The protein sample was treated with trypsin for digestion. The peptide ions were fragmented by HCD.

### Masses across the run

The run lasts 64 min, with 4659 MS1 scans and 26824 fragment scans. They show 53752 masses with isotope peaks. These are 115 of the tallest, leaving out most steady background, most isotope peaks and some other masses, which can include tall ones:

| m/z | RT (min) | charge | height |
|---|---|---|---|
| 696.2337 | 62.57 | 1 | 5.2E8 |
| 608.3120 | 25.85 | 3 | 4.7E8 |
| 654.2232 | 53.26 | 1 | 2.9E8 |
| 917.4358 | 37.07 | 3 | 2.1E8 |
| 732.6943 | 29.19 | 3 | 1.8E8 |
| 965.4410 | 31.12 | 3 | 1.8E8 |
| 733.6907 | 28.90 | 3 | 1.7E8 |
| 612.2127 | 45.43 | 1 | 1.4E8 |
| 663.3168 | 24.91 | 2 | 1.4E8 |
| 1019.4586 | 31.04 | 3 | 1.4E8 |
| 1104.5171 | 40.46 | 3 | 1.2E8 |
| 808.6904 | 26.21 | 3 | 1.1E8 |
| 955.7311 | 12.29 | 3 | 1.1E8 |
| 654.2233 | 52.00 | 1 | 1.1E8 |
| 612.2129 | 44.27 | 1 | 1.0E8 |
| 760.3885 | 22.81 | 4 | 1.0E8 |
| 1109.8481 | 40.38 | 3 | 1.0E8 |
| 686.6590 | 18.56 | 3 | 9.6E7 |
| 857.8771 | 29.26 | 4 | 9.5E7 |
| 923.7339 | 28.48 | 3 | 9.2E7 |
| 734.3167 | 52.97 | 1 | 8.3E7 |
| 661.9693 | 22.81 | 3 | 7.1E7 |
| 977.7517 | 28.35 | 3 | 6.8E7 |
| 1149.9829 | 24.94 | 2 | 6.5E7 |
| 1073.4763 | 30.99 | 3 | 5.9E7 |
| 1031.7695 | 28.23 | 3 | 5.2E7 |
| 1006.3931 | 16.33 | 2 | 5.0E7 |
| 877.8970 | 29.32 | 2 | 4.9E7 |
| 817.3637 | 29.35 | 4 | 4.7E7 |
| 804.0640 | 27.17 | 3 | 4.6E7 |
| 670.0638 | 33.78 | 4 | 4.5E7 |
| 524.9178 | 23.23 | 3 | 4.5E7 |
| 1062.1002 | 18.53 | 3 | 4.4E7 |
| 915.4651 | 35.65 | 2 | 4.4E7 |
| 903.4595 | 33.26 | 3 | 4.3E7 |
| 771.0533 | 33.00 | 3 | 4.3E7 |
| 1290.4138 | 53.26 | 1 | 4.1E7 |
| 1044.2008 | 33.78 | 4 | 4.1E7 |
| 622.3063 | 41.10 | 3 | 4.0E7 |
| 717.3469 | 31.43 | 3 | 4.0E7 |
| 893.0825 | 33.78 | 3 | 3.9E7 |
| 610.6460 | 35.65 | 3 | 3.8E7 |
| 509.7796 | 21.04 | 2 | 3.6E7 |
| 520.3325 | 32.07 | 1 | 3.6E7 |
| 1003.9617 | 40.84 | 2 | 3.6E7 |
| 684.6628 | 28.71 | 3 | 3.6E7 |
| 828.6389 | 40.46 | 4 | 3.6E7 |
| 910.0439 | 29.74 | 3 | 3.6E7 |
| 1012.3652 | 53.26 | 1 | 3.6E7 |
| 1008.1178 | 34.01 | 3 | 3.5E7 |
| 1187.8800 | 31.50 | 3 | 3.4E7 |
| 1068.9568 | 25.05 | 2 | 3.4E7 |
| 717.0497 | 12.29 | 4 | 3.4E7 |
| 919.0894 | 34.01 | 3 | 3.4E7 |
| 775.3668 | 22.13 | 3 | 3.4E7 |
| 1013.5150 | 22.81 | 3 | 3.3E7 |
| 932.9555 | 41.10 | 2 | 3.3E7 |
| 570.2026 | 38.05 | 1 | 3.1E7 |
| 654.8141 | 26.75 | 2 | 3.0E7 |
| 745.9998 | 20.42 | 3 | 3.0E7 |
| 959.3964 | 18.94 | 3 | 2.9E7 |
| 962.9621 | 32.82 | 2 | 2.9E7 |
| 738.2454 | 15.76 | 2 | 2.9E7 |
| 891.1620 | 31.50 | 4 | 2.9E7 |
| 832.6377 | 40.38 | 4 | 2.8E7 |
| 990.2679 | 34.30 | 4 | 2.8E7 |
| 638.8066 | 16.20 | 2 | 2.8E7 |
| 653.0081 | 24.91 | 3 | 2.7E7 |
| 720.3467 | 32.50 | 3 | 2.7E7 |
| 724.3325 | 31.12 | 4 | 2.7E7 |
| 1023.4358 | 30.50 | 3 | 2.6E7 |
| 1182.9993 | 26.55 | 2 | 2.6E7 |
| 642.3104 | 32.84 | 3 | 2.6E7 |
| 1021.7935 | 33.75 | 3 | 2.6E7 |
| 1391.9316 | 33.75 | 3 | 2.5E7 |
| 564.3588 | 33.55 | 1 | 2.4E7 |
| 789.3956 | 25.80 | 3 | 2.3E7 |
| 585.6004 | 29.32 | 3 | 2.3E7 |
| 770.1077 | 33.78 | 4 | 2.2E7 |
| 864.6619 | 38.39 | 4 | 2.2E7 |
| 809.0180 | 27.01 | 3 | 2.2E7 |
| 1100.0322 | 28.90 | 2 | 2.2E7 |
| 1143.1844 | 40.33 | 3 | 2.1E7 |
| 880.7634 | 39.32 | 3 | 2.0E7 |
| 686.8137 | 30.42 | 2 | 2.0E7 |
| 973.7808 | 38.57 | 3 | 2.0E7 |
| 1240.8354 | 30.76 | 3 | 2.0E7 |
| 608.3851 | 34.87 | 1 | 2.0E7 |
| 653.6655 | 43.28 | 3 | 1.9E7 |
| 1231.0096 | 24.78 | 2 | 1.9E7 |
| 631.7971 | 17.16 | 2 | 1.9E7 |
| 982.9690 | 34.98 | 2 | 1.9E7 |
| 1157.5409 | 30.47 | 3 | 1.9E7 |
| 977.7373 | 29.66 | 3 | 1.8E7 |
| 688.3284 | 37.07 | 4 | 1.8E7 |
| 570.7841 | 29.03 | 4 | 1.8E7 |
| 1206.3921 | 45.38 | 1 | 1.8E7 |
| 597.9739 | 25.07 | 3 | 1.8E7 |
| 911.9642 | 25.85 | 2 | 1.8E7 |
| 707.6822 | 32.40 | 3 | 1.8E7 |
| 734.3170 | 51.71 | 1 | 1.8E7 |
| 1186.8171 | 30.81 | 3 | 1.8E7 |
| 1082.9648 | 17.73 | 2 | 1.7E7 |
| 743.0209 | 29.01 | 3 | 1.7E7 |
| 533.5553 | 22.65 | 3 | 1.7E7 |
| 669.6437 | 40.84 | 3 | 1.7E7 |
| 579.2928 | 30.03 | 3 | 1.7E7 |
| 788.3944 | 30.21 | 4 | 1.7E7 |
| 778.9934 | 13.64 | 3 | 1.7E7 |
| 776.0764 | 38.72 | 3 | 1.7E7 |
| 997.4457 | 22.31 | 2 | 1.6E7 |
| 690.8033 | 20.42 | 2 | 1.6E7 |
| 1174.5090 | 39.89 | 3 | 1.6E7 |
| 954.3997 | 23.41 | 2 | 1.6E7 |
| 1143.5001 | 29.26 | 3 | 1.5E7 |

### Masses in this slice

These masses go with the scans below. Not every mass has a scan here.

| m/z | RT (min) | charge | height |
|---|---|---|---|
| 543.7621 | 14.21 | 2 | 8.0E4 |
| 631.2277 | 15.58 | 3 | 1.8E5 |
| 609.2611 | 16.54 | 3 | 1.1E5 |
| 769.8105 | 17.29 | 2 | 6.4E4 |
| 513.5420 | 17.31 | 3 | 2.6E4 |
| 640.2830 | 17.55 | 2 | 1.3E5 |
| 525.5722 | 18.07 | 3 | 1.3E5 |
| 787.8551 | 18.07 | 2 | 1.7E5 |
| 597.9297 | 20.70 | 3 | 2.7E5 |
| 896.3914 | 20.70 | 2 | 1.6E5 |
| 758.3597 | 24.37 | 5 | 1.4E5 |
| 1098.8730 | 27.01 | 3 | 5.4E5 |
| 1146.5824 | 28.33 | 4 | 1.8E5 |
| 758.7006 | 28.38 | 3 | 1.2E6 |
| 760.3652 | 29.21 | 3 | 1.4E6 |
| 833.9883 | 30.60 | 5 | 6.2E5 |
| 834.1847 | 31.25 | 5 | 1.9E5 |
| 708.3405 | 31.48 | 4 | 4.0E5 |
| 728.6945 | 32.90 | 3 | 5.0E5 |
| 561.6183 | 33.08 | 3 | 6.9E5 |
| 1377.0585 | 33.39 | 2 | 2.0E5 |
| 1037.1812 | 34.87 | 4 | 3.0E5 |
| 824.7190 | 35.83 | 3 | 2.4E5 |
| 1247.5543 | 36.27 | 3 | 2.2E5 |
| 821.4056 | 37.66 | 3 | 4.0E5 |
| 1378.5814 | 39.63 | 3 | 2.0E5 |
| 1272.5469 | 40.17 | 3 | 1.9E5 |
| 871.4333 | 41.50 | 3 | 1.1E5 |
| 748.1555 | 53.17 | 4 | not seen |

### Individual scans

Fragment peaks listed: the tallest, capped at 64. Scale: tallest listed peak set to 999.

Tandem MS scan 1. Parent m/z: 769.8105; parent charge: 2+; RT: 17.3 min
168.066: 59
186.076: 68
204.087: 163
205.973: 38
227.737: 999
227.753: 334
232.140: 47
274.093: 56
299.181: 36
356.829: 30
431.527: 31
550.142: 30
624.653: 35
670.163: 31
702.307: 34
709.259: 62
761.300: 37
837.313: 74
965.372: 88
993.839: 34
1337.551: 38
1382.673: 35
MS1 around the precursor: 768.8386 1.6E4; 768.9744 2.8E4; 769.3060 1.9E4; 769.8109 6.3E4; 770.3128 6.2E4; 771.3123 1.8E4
Annotation: 232.140 is y2, 709.259 is y6, 837.313 is y7, 965.372 is y8, 1337.551 is y12, 702.307 is b7, 761.300 is prec-NH3^2
Top candidate: SNDSGIQQC[Carbamidomethyl]SDDGR - 0.90

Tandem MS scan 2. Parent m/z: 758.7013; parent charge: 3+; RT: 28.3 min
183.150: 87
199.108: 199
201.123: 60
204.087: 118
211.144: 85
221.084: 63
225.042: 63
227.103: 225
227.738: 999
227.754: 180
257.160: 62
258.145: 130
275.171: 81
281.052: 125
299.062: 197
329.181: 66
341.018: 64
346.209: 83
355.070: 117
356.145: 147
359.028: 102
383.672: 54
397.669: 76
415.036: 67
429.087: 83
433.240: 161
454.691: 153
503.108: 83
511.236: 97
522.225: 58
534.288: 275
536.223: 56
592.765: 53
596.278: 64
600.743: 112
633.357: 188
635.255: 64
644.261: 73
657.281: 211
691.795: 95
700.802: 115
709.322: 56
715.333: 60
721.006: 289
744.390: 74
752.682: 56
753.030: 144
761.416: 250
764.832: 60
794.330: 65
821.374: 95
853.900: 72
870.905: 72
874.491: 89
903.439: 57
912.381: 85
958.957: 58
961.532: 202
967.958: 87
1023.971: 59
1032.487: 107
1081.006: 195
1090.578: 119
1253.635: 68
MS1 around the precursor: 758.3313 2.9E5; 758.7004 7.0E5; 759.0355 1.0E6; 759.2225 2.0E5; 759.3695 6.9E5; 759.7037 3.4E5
Annotation: 275.171 is y2, 346.209 is y3, 433.240 is y4, 534.288 is y5, 633.357 is y6, 761.416 is y7, 961.532 is y9, 1090.578 is y10, 1253.635 is y11, 853.900 is y15^2, 903.439 is y16^2, 967.958 is y17^2, 1032.487 is y18^2, 1081.006 is y19^2, 721.006 is y19^3, 211.144 is b2, 511.236 is b9^2, 592.765 is b10^2, 657.281 is b11^2, 700.802 is b12^2, 821.374 is b14^2, 870.905 is b15^2, 257.160 is y2-H2O, 258.145 is y2-NH3, 329.181 is y3-NH3, 744.390 is y7-NH3, 958.957 is y17-H2O^2, 1023.971 is y18-NH3^2, 691.795 is b12-H2O^2, 183.150 is a2, 753.030 is prec-NH3^3, 199.108 is PE-CO internal, 201.123 is SI internal, 227.103 is PE internal, 356.145 is PEE internal
Top candidate: IPEEVSDHNYESIQVTSAQK - 0.99

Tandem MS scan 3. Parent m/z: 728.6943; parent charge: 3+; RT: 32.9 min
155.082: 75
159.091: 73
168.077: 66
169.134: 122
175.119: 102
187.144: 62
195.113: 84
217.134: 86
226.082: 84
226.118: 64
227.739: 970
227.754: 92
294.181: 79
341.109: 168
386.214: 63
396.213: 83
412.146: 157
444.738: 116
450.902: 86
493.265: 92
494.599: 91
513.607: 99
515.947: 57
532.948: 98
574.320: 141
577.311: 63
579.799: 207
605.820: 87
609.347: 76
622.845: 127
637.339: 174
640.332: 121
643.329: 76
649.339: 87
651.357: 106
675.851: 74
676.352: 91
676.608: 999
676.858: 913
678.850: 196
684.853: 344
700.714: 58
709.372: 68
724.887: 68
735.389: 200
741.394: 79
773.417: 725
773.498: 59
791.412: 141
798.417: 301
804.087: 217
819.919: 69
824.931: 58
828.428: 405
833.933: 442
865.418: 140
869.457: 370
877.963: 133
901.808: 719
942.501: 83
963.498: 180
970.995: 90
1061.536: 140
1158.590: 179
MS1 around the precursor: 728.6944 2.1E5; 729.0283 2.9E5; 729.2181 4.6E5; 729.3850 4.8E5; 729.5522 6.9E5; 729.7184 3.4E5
Annotation: 175.119 is y1, 942.501 is y8, 643.329 is y11^2, 678.850 is y12^2, 735.389 is y13^2, 828.428 is y14^2, 877.963 is y15^2, 970.995 is y17^2, 819.919 is y14-NH3^2, 869.457 is y15-NH3^2, 226.082 is b2-H2O, 341.109 is b3-H2O, 412.146 is b4-H2O, 159.091 is Imm-W
Top candidate: ENDAVWLATQNHSTLVTER - 0.90

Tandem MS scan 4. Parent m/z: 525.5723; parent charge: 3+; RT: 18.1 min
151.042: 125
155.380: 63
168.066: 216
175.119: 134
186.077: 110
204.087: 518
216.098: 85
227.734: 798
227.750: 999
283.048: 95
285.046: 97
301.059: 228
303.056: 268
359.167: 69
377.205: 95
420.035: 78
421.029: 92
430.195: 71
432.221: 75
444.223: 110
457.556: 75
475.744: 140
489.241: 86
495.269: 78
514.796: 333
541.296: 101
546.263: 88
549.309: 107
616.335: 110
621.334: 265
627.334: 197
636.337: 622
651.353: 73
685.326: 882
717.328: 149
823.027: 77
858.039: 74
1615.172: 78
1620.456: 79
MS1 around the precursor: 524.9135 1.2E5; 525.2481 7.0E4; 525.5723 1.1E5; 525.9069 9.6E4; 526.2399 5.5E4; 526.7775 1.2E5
Annotation: 432.221 is y6, 489.241 is y7, 546.263 is y8, 717.328 is y11, 359.167 is y11^2, 430.195 is b5
Top candidate: AAASEVEAEGGGGGGGGGGK - 0.90

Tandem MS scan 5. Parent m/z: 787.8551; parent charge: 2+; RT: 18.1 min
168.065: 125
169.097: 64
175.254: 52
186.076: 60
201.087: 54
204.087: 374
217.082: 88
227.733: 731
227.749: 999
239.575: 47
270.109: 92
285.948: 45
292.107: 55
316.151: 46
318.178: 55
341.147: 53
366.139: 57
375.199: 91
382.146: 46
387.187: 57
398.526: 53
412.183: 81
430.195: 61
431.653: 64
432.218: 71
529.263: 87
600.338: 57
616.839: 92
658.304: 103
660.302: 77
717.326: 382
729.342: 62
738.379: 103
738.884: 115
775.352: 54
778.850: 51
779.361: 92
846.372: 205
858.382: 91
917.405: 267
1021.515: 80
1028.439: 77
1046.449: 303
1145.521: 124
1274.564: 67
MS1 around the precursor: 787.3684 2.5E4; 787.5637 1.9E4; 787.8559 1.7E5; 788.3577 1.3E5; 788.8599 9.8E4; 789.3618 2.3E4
The same neutral mass as scan 4, at another charge and at about the same time. The peaks in common include scan 4's b5, y6 and y11.
Annotation: 318.178 is y4, 375.199 is y5, 432.218 is y6, 660.302 is y10, 717.326 is y11, 846.372 is y12, 917.405 is y13, 1046.449 is y14, 1145.521 is y15, 1274.564 is y16, 430.195 is b5, 529.263 is b6, 658.304 is b7, 729.342 is b8, 858.382 is b9, 1028.439 is y14-H2O, 412.183 is b5-H2O, 778.850 is prec-H2O^2, 316.151 is SEV internal, 387.187 is ASEV internal
Top candidate: AAASEVEAEGGGGGGGGGGK - 0.99

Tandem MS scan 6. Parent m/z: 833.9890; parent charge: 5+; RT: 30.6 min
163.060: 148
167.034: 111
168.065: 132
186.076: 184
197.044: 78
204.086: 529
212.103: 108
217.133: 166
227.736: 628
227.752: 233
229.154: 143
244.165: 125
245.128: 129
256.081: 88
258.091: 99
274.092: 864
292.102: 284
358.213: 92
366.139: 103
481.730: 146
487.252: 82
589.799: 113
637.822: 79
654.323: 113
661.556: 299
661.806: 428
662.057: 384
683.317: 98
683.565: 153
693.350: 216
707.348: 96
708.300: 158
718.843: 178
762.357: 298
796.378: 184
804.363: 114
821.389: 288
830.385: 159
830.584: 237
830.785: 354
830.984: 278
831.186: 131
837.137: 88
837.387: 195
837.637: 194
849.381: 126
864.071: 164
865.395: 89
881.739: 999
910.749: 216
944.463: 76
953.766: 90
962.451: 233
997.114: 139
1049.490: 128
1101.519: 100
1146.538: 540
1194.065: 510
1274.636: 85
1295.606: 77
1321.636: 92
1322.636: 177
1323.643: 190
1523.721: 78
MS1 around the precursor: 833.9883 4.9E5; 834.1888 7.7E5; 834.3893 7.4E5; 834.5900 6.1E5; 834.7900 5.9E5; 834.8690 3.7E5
Annotation: 693.350 is y7, 865.395 is y9, 962.451 is y10, 481.730 is y10^2, 1049.490 is y11, 1146.538 is y12, 1274.636 is y13, 637.822 is y13^2, 849.381 is y25^3, 881.739 is y26^3, 910.749 is y27^3, 953.766 is y28^3, 212.103 is b2, 708.300 is b7, 821.389 is b8, 589.799 is b11^2, 654.323 is b12^2, 718.843 is b13^2, 1523.721 is b14, 762.357 is b14^2, 245.128 is y2-NH3, 358.213 is y3-NH3, 804.363 is b8-NH3, 830.385 is prec-H2O^5, 830.584 is prec-NH3^5, 487.252 is PFLE internal, 830.785 is prec-NH3^5 isotope, 830.984 is prec-NH3^5 2nd isotope, 831.186 is prec-NH3^5 3rd isotope
Top candidate: NPGSTNHIPFLEESPC[Carbamidomethyl]GSQNSSEHSVVKPSPGDSSGSLSR - 0.90

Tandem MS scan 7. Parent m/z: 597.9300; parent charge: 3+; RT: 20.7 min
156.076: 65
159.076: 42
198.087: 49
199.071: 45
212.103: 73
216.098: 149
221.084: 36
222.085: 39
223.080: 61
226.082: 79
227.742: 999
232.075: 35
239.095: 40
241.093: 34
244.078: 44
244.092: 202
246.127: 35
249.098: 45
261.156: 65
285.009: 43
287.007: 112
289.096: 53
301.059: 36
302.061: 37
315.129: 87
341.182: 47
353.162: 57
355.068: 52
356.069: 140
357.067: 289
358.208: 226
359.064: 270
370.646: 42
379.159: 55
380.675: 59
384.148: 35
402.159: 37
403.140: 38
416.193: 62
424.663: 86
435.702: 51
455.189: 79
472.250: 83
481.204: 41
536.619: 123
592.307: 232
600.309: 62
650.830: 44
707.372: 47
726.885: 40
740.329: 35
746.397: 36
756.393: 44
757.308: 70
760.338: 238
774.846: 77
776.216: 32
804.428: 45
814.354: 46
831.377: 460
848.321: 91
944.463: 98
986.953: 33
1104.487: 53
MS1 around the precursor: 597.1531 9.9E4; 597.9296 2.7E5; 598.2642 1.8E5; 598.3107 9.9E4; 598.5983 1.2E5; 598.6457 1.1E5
Annotation: 261.156 is y2, 358.208 is y3, 472.250 is y4, 600.309 is y5, 760.338 is y6, 380.675 is y6^2, 831.377 is y7, 416.193 is y7^2, 944.463 is y8, 1104.487 is y9, 774.846 is y14^2, 244.092 is b2, 315.129 is b3, 402.159 is b4, 848.321 is b8, 341.182 is y3-NH3, 814.354 is y7-NH3, 226.082 is b2-H2O, 384.148 is b4-H2O, 455.189 is b5-H2O, 216.098 is a2, 403.140 is C[Carbamidomethyl]QN internal
Top candidate: NEASASQC[Carbamidomethyl]IAC[Carbamidomethyl]QNPNK - 0.99

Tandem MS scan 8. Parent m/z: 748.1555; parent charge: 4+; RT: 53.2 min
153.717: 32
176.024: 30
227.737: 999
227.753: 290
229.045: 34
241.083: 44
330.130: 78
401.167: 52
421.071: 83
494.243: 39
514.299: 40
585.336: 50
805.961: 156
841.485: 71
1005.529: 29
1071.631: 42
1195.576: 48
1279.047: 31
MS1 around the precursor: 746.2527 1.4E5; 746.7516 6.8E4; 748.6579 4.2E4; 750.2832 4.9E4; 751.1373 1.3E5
Annotation: 514.299 is y4, 585.336 is y5, 805.961 is y17^2, 841.485 is y18^2, 330.130 is b3, 401.167 is b4, 1195.576 is b11, 241.083 is b2-H2O
Top candidate: [Acetyl]-TDAAVSFAKDFLAGGVAAAISKTAVAPIER - 0.90

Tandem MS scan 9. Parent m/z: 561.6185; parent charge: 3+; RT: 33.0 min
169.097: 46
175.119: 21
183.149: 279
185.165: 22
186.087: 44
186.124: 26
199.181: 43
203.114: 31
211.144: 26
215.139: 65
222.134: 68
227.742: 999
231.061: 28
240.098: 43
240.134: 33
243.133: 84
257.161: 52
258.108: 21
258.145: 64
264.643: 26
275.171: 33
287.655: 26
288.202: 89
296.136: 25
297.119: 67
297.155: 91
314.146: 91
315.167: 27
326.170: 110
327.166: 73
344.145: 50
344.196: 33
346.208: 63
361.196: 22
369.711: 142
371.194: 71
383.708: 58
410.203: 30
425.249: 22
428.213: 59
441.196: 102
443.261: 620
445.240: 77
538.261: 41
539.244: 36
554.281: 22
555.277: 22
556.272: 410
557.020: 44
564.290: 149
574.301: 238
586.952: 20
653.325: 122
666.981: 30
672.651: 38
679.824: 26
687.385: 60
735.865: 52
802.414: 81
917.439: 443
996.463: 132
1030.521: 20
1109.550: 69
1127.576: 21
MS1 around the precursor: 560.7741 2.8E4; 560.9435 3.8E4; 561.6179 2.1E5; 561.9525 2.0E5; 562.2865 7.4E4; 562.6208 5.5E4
Annotation: 275.171 is y2, 346.208 is y3, 443.261 is y4, 222.134 is y4^2, 574.301 is y5, 287.655 is y5^2, 687.385 is y6, 344.196 is y6^2, 802.414 is y7, 917.439 is y8, 1030.521 is y9, 1127.576 is y10, 564.290 is y10^2, 243.133 is b2, 371.194 is b3, 428.213 is b4, 556.272 is b5, 653.325 is b6, 996.463 is b9, 1109.550 is b10, 257.161 is y2-H2O, 258.145 is y2-NH3, 425.249 is y4-H2O, 410.203 is b4-H2O, 538.261 is b5-H2O, 539.244 is b5-NH3, 215.139 is a2, 169.097 is PA internal, 183.149 is PI-CO internal, 186.087 is QG internal, 211.144 is PI internal, 231.061 is DD internal, 240.098 is EQ-H2O internal, 258.108 is EQ internal, 297.155 is PAQ internal, 314.146 is QGQ internal, 326.170 is PID internal, 344.145 is IDD internal, 441.196 is PIDD internal, 554.281 is PIDDL internal
Top candidate: LEQGQPIDDLMPAQK - 0.99

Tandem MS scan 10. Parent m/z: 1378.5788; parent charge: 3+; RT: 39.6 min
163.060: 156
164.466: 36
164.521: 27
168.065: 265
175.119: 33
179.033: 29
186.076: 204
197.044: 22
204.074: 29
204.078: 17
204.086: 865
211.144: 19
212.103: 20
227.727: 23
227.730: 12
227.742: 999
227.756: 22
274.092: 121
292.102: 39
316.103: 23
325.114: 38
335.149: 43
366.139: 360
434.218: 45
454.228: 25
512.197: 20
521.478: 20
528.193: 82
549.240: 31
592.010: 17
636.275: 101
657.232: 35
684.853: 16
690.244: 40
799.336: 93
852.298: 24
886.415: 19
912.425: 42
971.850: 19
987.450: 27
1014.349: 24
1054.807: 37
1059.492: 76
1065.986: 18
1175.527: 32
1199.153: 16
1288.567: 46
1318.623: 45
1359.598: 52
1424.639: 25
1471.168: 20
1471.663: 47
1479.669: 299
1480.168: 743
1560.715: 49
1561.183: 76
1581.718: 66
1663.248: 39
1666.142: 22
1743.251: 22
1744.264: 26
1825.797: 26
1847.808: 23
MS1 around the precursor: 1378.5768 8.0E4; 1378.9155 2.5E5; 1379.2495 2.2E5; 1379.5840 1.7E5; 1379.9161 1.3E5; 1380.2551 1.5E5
Annotation: 175.119 is y1, 335.149 is y2, 434.218 is y3, 549.240 is y4, 636.275 is y5, 799.336 is y6, 912.425 is y7, 1059.492 is y8, 1288.567 is y10, 1359.598 is y11, 211.144 is b2, 454.228 is b4, 168.065 is ox HexNAc-2H2O, 186.076 is ox HexNAc-H2O, 204.086 is ox HexNAc, 366.139 is ox HexHexNAc, 528.193 is ox Hex2HexNAc, 1479.669 is Y1^2, 1743.251 is Y4^2, 212.103 is PN internal, 1480.168 is Y1^2 isotope
Top candidate: LPNETAGPETGESLANDFLYSDVC[Carbamidomethyl]R, glycosylated (about 1378 Da of glycan, composition uncertain) - 0.90

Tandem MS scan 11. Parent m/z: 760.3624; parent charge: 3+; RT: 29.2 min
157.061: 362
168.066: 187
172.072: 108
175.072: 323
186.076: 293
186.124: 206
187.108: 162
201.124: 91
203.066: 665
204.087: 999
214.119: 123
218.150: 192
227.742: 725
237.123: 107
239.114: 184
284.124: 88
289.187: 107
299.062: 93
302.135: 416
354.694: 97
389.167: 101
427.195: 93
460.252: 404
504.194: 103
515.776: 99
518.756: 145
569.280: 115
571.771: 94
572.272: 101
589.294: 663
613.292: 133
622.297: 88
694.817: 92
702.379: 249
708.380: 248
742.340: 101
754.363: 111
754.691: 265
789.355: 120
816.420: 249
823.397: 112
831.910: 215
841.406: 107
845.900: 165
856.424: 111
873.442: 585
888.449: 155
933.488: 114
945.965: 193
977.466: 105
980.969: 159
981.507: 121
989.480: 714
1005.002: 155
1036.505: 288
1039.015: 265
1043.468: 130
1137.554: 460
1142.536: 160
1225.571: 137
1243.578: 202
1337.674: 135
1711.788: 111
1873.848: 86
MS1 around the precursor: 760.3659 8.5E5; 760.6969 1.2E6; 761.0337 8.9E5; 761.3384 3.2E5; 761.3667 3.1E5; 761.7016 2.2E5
Annotation: 218.150 is y2, 289.187 is y3, 460.252 is y5, 589.294 is y6, 702.379 is y7, 816.420 is y8, 873.442 is y9, 1036.505 is y10, 518.756 is y10^2, 1137.554 is y11, 569.280 is y11^2, 1337.674 is y13, 831.910 is y16^2, 888.449 is y17^2, 945.965 is y18^2, 989.480 is y19^2, 1039.015 is y20^2, 203.066 is b2, 302.135 is b3, 389.167 is b4, 504.194 is b5, 1043.468 is b10, 1142.536 is b11, 571.771 is b11^2, 1243.578 is b12, 622.297 is b12^2, 789.355 is b15^2, 845.900 is b16^2, 201.124 is y2-NH3, 572.272 is y6-NH3, 856.424 is y9-NH3, 823.397 is y16-NH3^2, 980.969 is y19-NH3^2, 284.124 is b3-H2O, 1225.571 is b12-H2O, 613.292 is b12-H2O^2, 694.817 is b13-H2O^2, 175.072 is a2, 754.363 is prec-H2O^3, 754.691 is prec-NH3^3, 172.072 is GN internal, 187.108 is VS internal, 239.114 is TH internal, 427.195 is STHT internal
Top candidate: SDVSDISTHTVTYGNIEGNAAK - 0.99

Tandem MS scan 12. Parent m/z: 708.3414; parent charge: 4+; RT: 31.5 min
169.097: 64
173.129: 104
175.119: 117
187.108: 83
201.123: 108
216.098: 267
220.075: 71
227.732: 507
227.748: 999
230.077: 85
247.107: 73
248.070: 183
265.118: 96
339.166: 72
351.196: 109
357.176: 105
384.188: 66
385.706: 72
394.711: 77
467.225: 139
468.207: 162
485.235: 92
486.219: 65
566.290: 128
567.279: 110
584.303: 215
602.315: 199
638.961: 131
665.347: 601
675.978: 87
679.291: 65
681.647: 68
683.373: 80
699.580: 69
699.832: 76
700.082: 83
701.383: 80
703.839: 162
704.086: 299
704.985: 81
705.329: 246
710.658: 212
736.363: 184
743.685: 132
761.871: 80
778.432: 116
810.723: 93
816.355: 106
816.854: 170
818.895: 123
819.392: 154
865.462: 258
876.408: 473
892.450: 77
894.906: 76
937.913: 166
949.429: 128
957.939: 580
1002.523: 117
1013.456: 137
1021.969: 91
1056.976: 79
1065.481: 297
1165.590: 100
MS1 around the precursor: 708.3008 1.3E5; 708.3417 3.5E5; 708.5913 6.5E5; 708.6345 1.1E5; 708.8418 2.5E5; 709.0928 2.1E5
Annotation: 175.119 is y1, 665.347 is y5, 778.432 is y6, 865.462 is y7, 1002.523 is y8, 1165.590 is y9, 705.329 is y11^2, 761.871 is y12^2, 818.895 is y13^2, 876.408 is y14^2, 957.939 is y15^2, 638.961 is y15^3, 1021.969 is y16^2, 681.647 is y16^3, 1065.481 is y17^2, 710.658 is y17^3, 743.685 is y18^3, 216.098 is b2, 602.315 is b6, 701.383 is b7, 949.429 is y15-NH3^2, 1013.456 is y16-NH3^2, 1056.976 is y17-NH3^2, 384.188 is b4-H2O, 485.235 is b5-H2O, 486.219 is b5-NH3, 584.303 is b6-H2O, 683.373 is b7-H2O, 703.839 is prec-H2O^4, 704.086 is prec-NH3^4, 169.097 is SV-H2O internal, 173.129 is VT-CO internal, 187.108 is SV internal, 201.123 is VT internal, 230.077 is DN internal, 339.166 is NLE-H2O internal, 357.176 is NLE internal, 819.392 is y13^2 isotope
Top candidate: QSSVTVVSQYDNLEDYHSLPQHQR - 0.99

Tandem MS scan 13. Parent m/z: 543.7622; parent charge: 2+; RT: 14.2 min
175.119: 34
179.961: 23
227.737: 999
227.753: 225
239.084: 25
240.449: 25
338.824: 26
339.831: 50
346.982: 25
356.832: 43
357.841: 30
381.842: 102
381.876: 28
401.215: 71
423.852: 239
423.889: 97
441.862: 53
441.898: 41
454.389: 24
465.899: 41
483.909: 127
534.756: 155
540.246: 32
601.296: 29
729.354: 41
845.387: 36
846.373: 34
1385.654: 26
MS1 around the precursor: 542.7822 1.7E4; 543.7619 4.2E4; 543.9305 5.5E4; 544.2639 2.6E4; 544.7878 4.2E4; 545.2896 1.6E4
Annotation: 175.119 is y1, 401.215 is y3, 601.296 is y5, 729.354 is y6, 540.246 is b5-NH3, 534.756 is prec-H2O^2
Top candidate: QQTQAEPER - 0.90

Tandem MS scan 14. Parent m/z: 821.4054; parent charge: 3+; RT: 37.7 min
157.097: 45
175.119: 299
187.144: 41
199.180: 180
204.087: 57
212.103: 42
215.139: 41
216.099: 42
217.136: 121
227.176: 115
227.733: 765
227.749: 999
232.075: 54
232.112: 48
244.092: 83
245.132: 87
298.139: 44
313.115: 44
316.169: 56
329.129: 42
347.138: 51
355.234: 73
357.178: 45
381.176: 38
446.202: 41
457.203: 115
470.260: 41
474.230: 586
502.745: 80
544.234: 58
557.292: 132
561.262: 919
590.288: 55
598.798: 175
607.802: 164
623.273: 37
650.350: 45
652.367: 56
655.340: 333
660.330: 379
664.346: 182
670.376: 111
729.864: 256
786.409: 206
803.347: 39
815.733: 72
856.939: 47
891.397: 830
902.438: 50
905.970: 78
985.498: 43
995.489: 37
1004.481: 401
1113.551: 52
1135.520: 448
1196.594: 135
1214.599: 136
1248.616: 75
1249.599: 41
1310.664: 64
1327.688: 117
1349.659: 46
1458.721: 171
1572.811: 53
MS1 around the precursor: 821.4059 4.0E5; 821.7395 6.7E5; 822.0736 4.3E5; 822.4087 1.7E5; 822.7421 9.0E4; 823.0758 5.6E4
Annotation: 175.119 is y1, 474.230 is y4, 561.262 is y5, 660.330 is y6, 891.397 is y8, 446.202 is y8^2, 1004.481 is y9, 502.745 is y9^2, 1135.520 is y10, 1248.616 is y11, 1349.659 is y12, 227.176 is b2, 355.234 is b3, 470.260 is b4, 557.292 is b5, 670.376 is b6, 985.498 is b10, 1113.551 is b11, 1214.599 is b12, 1327.688 is b13, 1458.721 is b14, 457.203 is y4-NH3, 544.234 is y5-NH3, 652.367 is b6-H2O, 1196.594 is b12-H2O, 1310.664 is b13-NH3, 199.180 is a2, 815.733 is prec-NH3^3, 187.144 is TI-CO internal, 215.139 is TI internal, 216.099 is SQ internal, 217.136 is IM-CO internal, 232.075 is AC[Carbamidomethyl] internal, 244.092 is QD internal, 245.132 is IM internal, 316.169 is MIA internal, 329.129 is C[Carbamidomethyl]VS-H2O internal, 347.138 is C[Carbamidomethyl]VS internal, 357.178 is LQD internal
Top candidate: LLQDSLGGNSQTIMIAC[Carbamidomethyl]VSPSDR - 0.99

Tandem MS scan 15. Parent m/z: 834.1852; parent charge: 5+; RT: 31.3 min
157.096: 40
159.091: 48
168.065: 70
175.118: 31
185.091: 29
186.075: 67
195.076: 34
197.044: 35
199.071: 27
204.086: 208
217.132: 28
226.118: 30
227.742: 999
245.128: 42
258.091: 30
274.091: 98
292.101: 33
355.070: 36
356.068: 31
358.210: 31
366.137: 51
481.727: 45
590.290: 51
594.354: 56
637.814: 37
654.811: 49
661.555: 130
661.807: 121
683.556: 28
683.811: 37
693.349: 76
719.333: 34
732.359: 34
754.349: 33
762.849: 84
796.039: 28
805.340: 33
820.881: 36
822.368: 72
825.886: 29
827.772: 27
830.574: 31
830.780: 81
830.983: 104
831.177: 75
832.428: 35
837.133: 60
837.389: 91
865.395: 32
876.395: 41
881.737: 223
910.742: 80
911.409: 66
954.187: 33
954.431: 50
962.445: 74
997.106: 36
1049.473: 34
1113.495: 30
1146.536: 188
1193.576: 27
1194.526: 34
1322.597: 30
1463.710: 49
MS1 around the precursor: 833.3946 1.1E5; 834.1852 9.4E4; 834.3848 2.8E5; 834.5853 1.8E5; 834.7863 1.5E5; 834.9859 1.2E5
Relative to scan 6, this peptide measures about 0.98 Da heavier. The peaks in common include that scan's y9, y10, y10^2, y11, y12, y13^2, y26^3 and y27^3. Moved by the same mass, divided by the ion's charge: scan 6's b8 to 822.368, b11^2 to 590.290, b12^2 to 654.811, b13^2 to 719.333, b14^2 to 762.849.
Annotation: 175.118 is y1, 693.349 is y7, 865.395 is y9, 962.445 is y10, 481.727 is y10^2, 1049.473 is y11, 1146.536 is y12, 637.814 is y13^2, 796.039 is y24^3, 881.737 is y26^3, 910.742 is y27^3, 822.368 is b8, 590.290 is b11^2, 654.811 is b12^2, 719.333 is b13^2, 762.849 is b14^2, 358.210 is y3-NH3, 195.076 is b2-NH3, 805.340 is b8-NH3, 830.574 is prec-H2O^5, 830.780 is prec-NH3^5, 830.983 is prec-NH3^5 isotope, 831.177 is prec-NH3^5 2nd isotope
Top candidate: NPGSTN[Deamidated]HIPFLEESPC[Carbamidomethyl]GSQNSSEHSVVKPSPGDSSGSLSR - 0.70; N[Deamidated]PGSTNHIPFLEESPC[Carbamidomethyl]GSQNSSEHSVVKPSPGDSSGSLSR - 0.15
Same sequence; the site is what is uncertain.

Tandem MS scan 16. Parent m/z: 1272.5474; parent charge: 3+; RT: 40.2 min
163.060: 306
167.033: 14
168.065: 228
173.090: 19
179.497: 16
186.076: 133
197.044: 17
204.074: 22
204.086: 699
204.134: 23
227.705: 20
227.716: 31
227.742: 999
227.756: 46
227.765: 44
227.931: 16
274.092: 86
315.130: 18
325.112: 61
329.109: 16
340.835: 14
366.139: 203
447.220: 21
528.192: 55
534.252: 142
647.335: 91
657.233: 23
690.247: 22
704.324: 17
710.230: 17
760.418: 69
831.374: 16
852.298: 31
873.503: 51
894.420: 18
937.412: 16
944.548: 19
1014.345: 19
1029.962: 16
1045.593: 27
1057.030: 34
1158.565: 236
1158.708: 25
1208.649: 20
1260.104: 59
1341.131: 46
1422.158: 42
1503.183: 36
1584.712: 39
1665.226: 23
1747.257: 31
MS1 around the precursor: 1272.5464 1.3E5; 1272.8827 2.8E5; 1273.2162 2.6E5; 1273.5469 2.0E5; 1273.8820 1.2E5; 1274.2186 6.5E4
Annotation: 204.134 is y2, 447.220 is y4, 534.252 is y5, 647.335 is y6, 760.418 is y7, 873.503 is y8, 944.548 is y9, 1045.593 is y10, 1208.649 is y11, 704.324 is b6, 168.065 is ox HexNAc-2H2O, 186.076 is ox HexNAc-H2O, 204.086 is ox HexNAc, 366.139 is ox HexHexNAc, 528.192 is ox Hex2HexNAc, 894.420 is Y3^3, 1057.030 is Y0^2, 1158.565 is Y1^2, 1260.104 is Y2^2, 1341.131 is Y3^2, 1422.158 is Y4^2, 1503.183 is Y5^2, 173.090 is TA internal, 315.130 is AEN internal
Top candidate: FEAENISNYTALLLSQDGK plus an N-glycan of composition HexNAc2Hex8 (+1702.581 Da), site not determined - 0.90

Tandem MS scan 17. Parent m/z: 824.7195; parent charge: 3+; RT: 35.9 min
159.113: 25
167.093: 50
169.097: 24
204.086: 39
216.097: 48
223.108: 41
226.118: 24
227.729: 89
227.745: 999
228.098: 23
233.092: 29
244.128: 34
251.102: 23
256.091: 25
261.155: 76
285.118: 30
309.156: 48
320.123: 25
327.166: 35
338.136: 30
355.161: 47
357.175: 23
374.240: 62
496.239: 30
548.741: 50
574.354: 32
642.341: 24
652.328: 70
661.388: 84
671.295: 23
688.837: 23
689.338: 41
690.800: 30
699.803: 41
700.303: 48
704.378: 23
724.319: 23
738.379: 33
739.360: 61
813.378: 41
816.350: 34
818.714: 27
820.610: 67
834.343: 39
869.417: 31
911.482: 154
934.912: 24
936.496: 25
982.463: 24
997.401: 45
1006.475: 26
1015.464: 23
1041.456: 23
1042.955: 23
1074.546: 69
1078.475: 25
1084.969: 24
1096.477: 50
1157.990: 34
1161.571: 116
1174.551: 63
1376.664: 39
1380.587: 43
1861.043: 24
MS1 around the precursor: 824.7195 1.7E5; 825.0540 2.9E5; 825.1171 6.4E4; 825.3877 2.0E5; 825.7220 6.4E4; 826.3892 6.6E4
Annotation: 261.155 is y2, 374.240 is y3, 574.354 is y5, 661.388 is y6, 911.482 is y8, 1074.546 is y9, 1161.571 is y10, 1376.664 is y12, 688.837 is y12^2, 738.379 is y13^2, 834.343 is b9, 997.401 is b10, 1096.477 is b11, 244.128 is y2-NH3, 256.091 is b3-H2O, 355.161 is b4-H2O, 1078.475 is b11-H2O, 1380.587 is b14-H2O, 818.714 is prec-H2O^3, 320.123 is SYS-H2O internal, 338.136 is SYS internal
Top candidate: EGSVASTSDYVSQSYSYSSILNK - 0.90

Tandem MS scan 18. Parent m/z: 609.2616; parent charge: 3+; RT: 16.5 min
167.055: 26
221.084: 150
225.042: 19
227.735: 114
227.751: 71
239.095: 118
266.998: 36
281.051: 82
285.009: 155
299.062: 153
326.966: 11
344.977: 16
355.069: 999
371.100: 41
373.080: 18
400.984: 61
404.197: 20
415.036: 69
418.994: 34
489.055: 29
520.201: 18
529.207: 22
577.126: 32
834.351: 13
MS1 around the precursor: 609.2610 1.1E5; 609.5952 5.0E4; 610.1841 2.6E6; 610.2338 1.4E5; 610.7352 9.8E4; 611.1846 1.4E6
Annotation: 834.351 is y19^2
Top candidate: SAGDASHEGGGGGAEDAAGPR - 0.60

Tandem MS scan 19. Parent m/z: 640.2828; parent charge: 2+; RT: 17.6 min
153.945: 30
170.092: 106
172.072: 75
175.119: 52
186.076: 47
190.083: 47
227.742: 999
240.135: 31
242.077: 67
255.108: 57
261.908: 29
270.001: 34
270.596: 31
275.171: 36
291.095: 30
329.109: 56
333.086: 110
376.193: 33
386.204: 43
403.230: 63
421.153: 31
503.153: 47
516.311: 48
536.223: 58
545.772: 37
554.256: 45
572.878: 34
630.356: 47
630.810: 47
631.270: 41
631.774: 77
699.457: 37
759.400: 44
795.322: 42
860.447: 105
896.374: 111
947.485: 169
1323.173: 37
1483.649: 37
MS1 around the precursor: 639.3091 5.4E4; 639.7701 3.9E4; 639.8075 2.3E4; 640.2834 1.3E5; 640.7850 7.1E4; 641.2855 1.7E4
Annotation: 275.171 is y2, 403.230 is y3, 516.311 is y4, 630.356 is y5, 759.400 is y6, 860.447 is y7, 947.485 is y8, 554.256 is y9^2, 333.086 is b3, 386.204 is y3-NH3, 503.153 is b5-H2O, 631.270 is prec-H2O^2, 631.774 is prec-NH3^2
Top candidate: DGC[Carbamidomethyl]STENLQQK - 0.99

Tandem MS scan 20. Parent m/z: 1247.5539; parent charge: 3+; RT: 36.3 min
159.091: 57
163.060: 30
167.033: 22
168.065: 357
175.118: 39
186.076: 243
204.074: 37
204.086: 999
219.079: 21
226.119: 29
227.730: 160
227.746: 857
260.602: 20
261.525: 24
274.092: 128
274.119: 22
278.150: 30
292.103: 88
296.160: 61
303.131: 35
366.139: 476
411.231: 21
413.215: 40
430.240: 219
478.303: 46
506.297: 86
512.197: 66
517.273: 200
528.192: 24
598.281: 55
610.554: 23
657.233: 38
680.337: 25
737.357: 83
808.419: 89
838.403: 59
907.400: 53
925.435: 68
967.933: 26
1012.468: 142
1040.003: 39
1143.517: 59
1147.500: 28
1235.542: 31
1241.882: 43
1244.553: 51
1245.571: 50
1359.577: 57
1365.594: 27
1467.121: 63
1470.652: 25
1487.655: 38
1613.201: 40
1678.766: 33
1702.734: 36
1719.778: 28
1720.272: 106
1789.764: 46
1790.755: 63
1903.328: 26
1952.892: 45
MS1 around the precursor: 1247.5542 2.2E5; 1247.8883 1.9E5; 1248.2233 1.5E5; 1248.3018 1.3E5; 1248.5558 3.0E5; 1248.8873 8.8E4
Annotation: 175.118 is y1, 430.240 is y4, 517.273 is y5, 680.337 is y6, 737.357 is y7, 838.403 is y8, 925.435 is y9, 1012.468 is y10, 1143.517 is y11, 1244.553 is y12, 1359.577 is y13, 1487.655 is y14, 1702.734 is y16, 1789.764 is y17, 1467.121 is y27^2, 1719.778 is y32^2, 303.131 is b3, 598.281 is b6, 808.419 is b8, 1678.766 is b16, 413.215 is y4-NH3, 1241.882 is prec-NH3^3, 278.150 is PPT-H2O internal, 296.160 is PPT internal, 506.297 is PPTPL internal, 159.091 is Imm-W, 1720.272 is y32^2 isotope, 1790.755 is y17 isotope
Top candidate: SSQPPTPLPQAQEDAMSWSSQQDTMSSTGYSPGTR - 0.99

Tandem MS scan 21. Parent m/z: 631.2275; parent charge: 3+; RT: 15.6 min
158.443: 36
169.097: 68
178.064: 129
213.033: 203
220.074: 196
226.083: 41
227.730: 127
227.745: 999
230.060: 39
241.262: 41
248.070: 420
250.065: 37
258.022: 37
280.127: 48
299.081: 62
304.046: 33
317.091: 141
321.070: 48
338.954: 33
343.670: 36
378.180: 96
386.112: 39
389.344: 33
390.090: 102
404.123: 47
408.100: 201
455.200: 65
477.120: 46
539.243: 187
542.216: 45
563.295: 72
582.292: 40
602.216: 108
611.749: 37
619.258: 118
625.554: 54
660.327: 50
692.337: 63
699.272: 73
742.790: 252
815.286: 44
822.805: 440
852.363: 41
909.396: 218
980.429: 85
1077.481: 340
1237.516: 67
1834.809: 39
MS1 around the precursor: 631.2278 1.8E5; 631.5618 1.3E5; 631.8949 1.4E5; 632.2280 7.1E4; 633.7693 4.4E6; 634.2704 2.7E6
Annotation: 378.180 is y3, 563.295 is y4, 692.337 is y5, 852.363 is y6, 909.396 is y7, 455.200 is y7^2, 980.429 is y8, 1077.481 is y9, 539.243 is y9^2, 1237.516 is y10, 619.258 is y10^2, 699.272 is y11^2, 742.790 is y12^2, 822.805 is y13^2, 602.216 is y14^3, 248.070 is b2, 408.100 is b3, 230.060 is b2-H2O, 390.090 is b3-H2O, 477.120 is b4-H2O, 220.074 is a2, 625.554 is prec-NH3^3, 169.097 is PA internal, 321.070 is C[Carbamidomethyl]C[Carbamidomethyl] internal
Top candidate: SC[Carbamidomethyl]C[Carbamidomethyl]SC[Carbamidomethyl]C[Carbamidomethyl]PAGC[Carbamidomethyl]EK[Carbamidomethyl]C[Carbamidomethyl]AK - 0.90

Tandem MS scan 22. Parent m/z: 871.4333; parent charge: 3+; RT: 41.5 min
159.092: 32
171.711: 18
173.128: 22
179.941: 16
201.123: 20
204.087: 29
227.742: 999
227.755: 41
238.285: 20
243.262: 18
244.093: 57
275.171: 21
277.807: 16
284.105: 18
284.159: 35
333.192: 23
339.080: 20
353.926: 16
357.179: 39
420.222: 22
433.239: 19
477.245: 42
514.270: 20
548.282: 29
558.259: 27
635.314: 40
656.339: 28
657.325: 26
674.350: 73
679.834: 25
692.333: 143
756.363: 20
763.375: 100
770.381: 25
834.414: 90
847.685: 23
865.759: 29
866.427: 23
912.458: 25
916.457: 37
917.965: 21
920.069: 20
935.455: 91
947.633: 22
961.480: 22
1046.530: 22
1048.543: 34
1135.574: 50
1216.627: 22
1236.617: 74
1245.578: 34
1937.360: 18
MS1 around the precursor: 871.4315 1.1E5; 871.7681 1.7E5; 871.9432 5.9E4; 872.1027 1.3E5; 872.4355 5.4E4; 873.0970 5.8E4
Annotation: 333.192 is y2, 420.222 is y3, 477.245 is y4, 548.282 is y5, 635.314 is y6, 692.333 is y7, 763.375 is y8, 834.414 is y9, 935.455 is y10, 1048.543 is y11, 1135.574 is y12, 1236.617 is y13, 912.458 is y19^2, 244.093 is b2, 357.179 is b3, 674.350 is b6, 558.259 is b5-NH3, 656.339 is b6-H2O, 657.325 is b6-NH3, 1245.578 is b12-H2O, 865.759 is prec-NH3^3, 173.128 is SI-CO internal, 201.123 is SI internal, 159.092 is Imm-W
Top candidate: QDLFAVDTQTGSITSLTAAGSAGSWK - 0.99

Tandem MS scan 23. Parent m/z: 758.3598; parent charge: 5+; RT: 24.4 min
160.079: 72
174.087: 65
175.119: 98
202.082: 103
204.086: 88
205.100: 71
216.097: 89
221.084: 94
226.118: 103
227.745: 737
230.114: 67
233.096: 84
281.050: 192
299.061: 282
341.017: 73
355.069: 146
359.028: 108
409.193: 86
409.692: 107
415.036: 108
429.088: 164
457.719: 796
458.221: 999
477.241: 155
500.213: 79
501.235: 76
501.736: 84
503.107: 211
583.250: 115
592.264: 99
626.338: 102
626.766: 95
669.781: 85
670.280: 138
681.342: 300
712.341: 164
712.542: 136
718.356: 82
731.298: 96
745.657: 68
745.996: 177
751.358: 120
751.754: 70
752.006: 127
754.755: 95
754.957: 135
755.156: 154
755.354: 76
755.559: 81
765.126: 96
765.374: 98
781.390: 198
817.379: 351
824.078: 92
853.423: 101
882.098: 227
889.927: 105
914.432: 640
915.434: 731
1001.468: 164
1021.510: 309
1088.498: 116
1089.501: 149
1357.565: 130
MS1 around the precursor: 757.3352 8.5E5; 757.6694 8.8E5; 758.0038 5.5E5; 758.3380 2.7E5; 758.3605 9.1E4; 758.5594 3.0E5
Annotation: 175.119 is y1, 626.338 is y5, 718.356 is y13^2, 1021.510 is y19^2, 681.342 is y19^3, 781.390 is y22^3, 824.078 is y23^3, 882.098 is y25^3, 233.096 is b2, 731.298 is b7, 205.100 is a2, 754.755 is prec-H2O^5, 754.957 is prec-NH3^5, 755.156 is prec-NH3^5 isotope, 755.354 is prec-NH3^5 2nd isotope, 755.559 is prec-NH3^5 3rd isotope
Top candidate: MTPQEGSPASSASSQATQPVSSHVETASQGHVVSHQR - 0.90
Likely interfering peptide: NSGSNNSSVTSFSSPPQDSSQR (3+), giving 202.082 is b2, 477.241 is y4, 592.264 is y5, 817.379 is y7, 914.432 is y8, 1001.468 is y9, 1088.498 is y10

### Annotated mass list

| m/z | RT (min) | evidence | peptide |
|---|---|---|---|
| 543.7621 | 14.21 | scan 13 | QQTQAEPER |
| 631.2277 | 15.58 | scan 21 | SC[Carbamidomethyl]C[Carbamidomethyl]SC[Carbamidomethyl]C[Carbamidomethyl]PAGC[Carbamidomethyl]EK[Carbamidomethyl]C[Carbamidomethyl]AK |
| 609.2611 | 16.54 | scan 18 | SAGDASHEGGGGGAEDAAGPR (uncertain) |
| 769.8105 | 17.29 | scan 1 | SNDSGIQQC[Carbamidomethyl]SDDGR |
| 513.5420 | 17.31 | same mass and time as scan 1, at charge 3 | SNDSGIQQC[Carbamidomethyl]SDDGR |
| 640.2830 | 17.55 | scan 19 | DGC[Carbamidomethyl]STENLQQK |
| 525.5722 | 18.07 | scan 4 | AAASEVEAEGGGGGGGGGGK |
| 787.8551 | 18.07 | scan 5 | AAASEVEAEGGGGGGGGGGK |
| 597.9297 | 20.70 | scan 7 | NEASASQC[Carbamidomethyl]IAC[Carbamidomethyl]QNPNK |
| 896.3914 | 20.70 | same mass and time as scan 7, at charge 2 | NEASASQC[Carbamidomethyl]IAC[Carbamidomethyl]QNPNK |
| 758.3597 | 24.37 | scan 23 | MTPQEGSPASSASSQATQPVSSHVETASQGHVVSHQR |
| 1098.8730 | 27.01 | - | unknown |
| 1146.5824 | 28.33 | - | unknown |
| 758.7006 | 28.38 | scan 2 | IPEEVSDHNYESIQVTSAQK |
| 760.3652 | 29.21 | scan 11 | SDVSDISTHTVTYGNIEGNAAK |
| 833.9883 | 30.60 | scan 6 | NPGSTNHIPFLEESPC[Carbamidomethyl]GSQNSSEHSVVKPSPGDSSGSLSR |
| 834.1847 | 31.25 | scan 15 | NPGSTN[Deamidated]HIPFLEESPC[Carbamidomethyl]GSQNSSEHSVVKPSPGDSSGSLSR (site uncertain) |
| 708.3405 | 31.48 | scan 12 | QSSVTVVSQYDNLEDYHSLPQHQR |
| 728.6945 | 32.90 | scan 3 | ENDAVWLATQNHSTLVTER |
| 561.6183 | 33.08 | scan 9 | LEQGQPIDDLMPAQK |
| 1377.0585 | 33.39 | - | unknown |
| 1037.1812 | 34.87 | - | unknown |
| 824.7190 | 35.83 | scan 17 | EGSVASTSDYVSQSYSYSSILNK |
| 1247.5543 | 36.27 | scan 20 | SSQPPTPLPQAQEDAMSWSSQQDTMSSTGYSPGTR |
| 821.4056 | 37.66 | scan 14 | LLQDSLGGNSQTIMIAC[Carbamidomethyl]VSPSDR |
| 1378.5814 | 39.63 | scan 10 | LPNETAGPETGESLANDFLYSDVC[Carbamidomethyl]R, glycosylated (about 1378 Da of glycan, composition uncertain) |
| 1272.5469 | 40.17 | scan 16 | FEAENISNYTALLLSQDGK and an N-glycan of composition HexNAc2Hex8 (+1702.581 Da), position not fixed by the fragments |
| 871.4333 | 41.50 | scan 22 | QDLFAVDTQTGSITSLTAAGSAGSWK |
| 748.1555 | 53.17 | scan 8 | [Acetyl]-TDAAVSFAKDFLAGGVAAAISKTAVAPIER |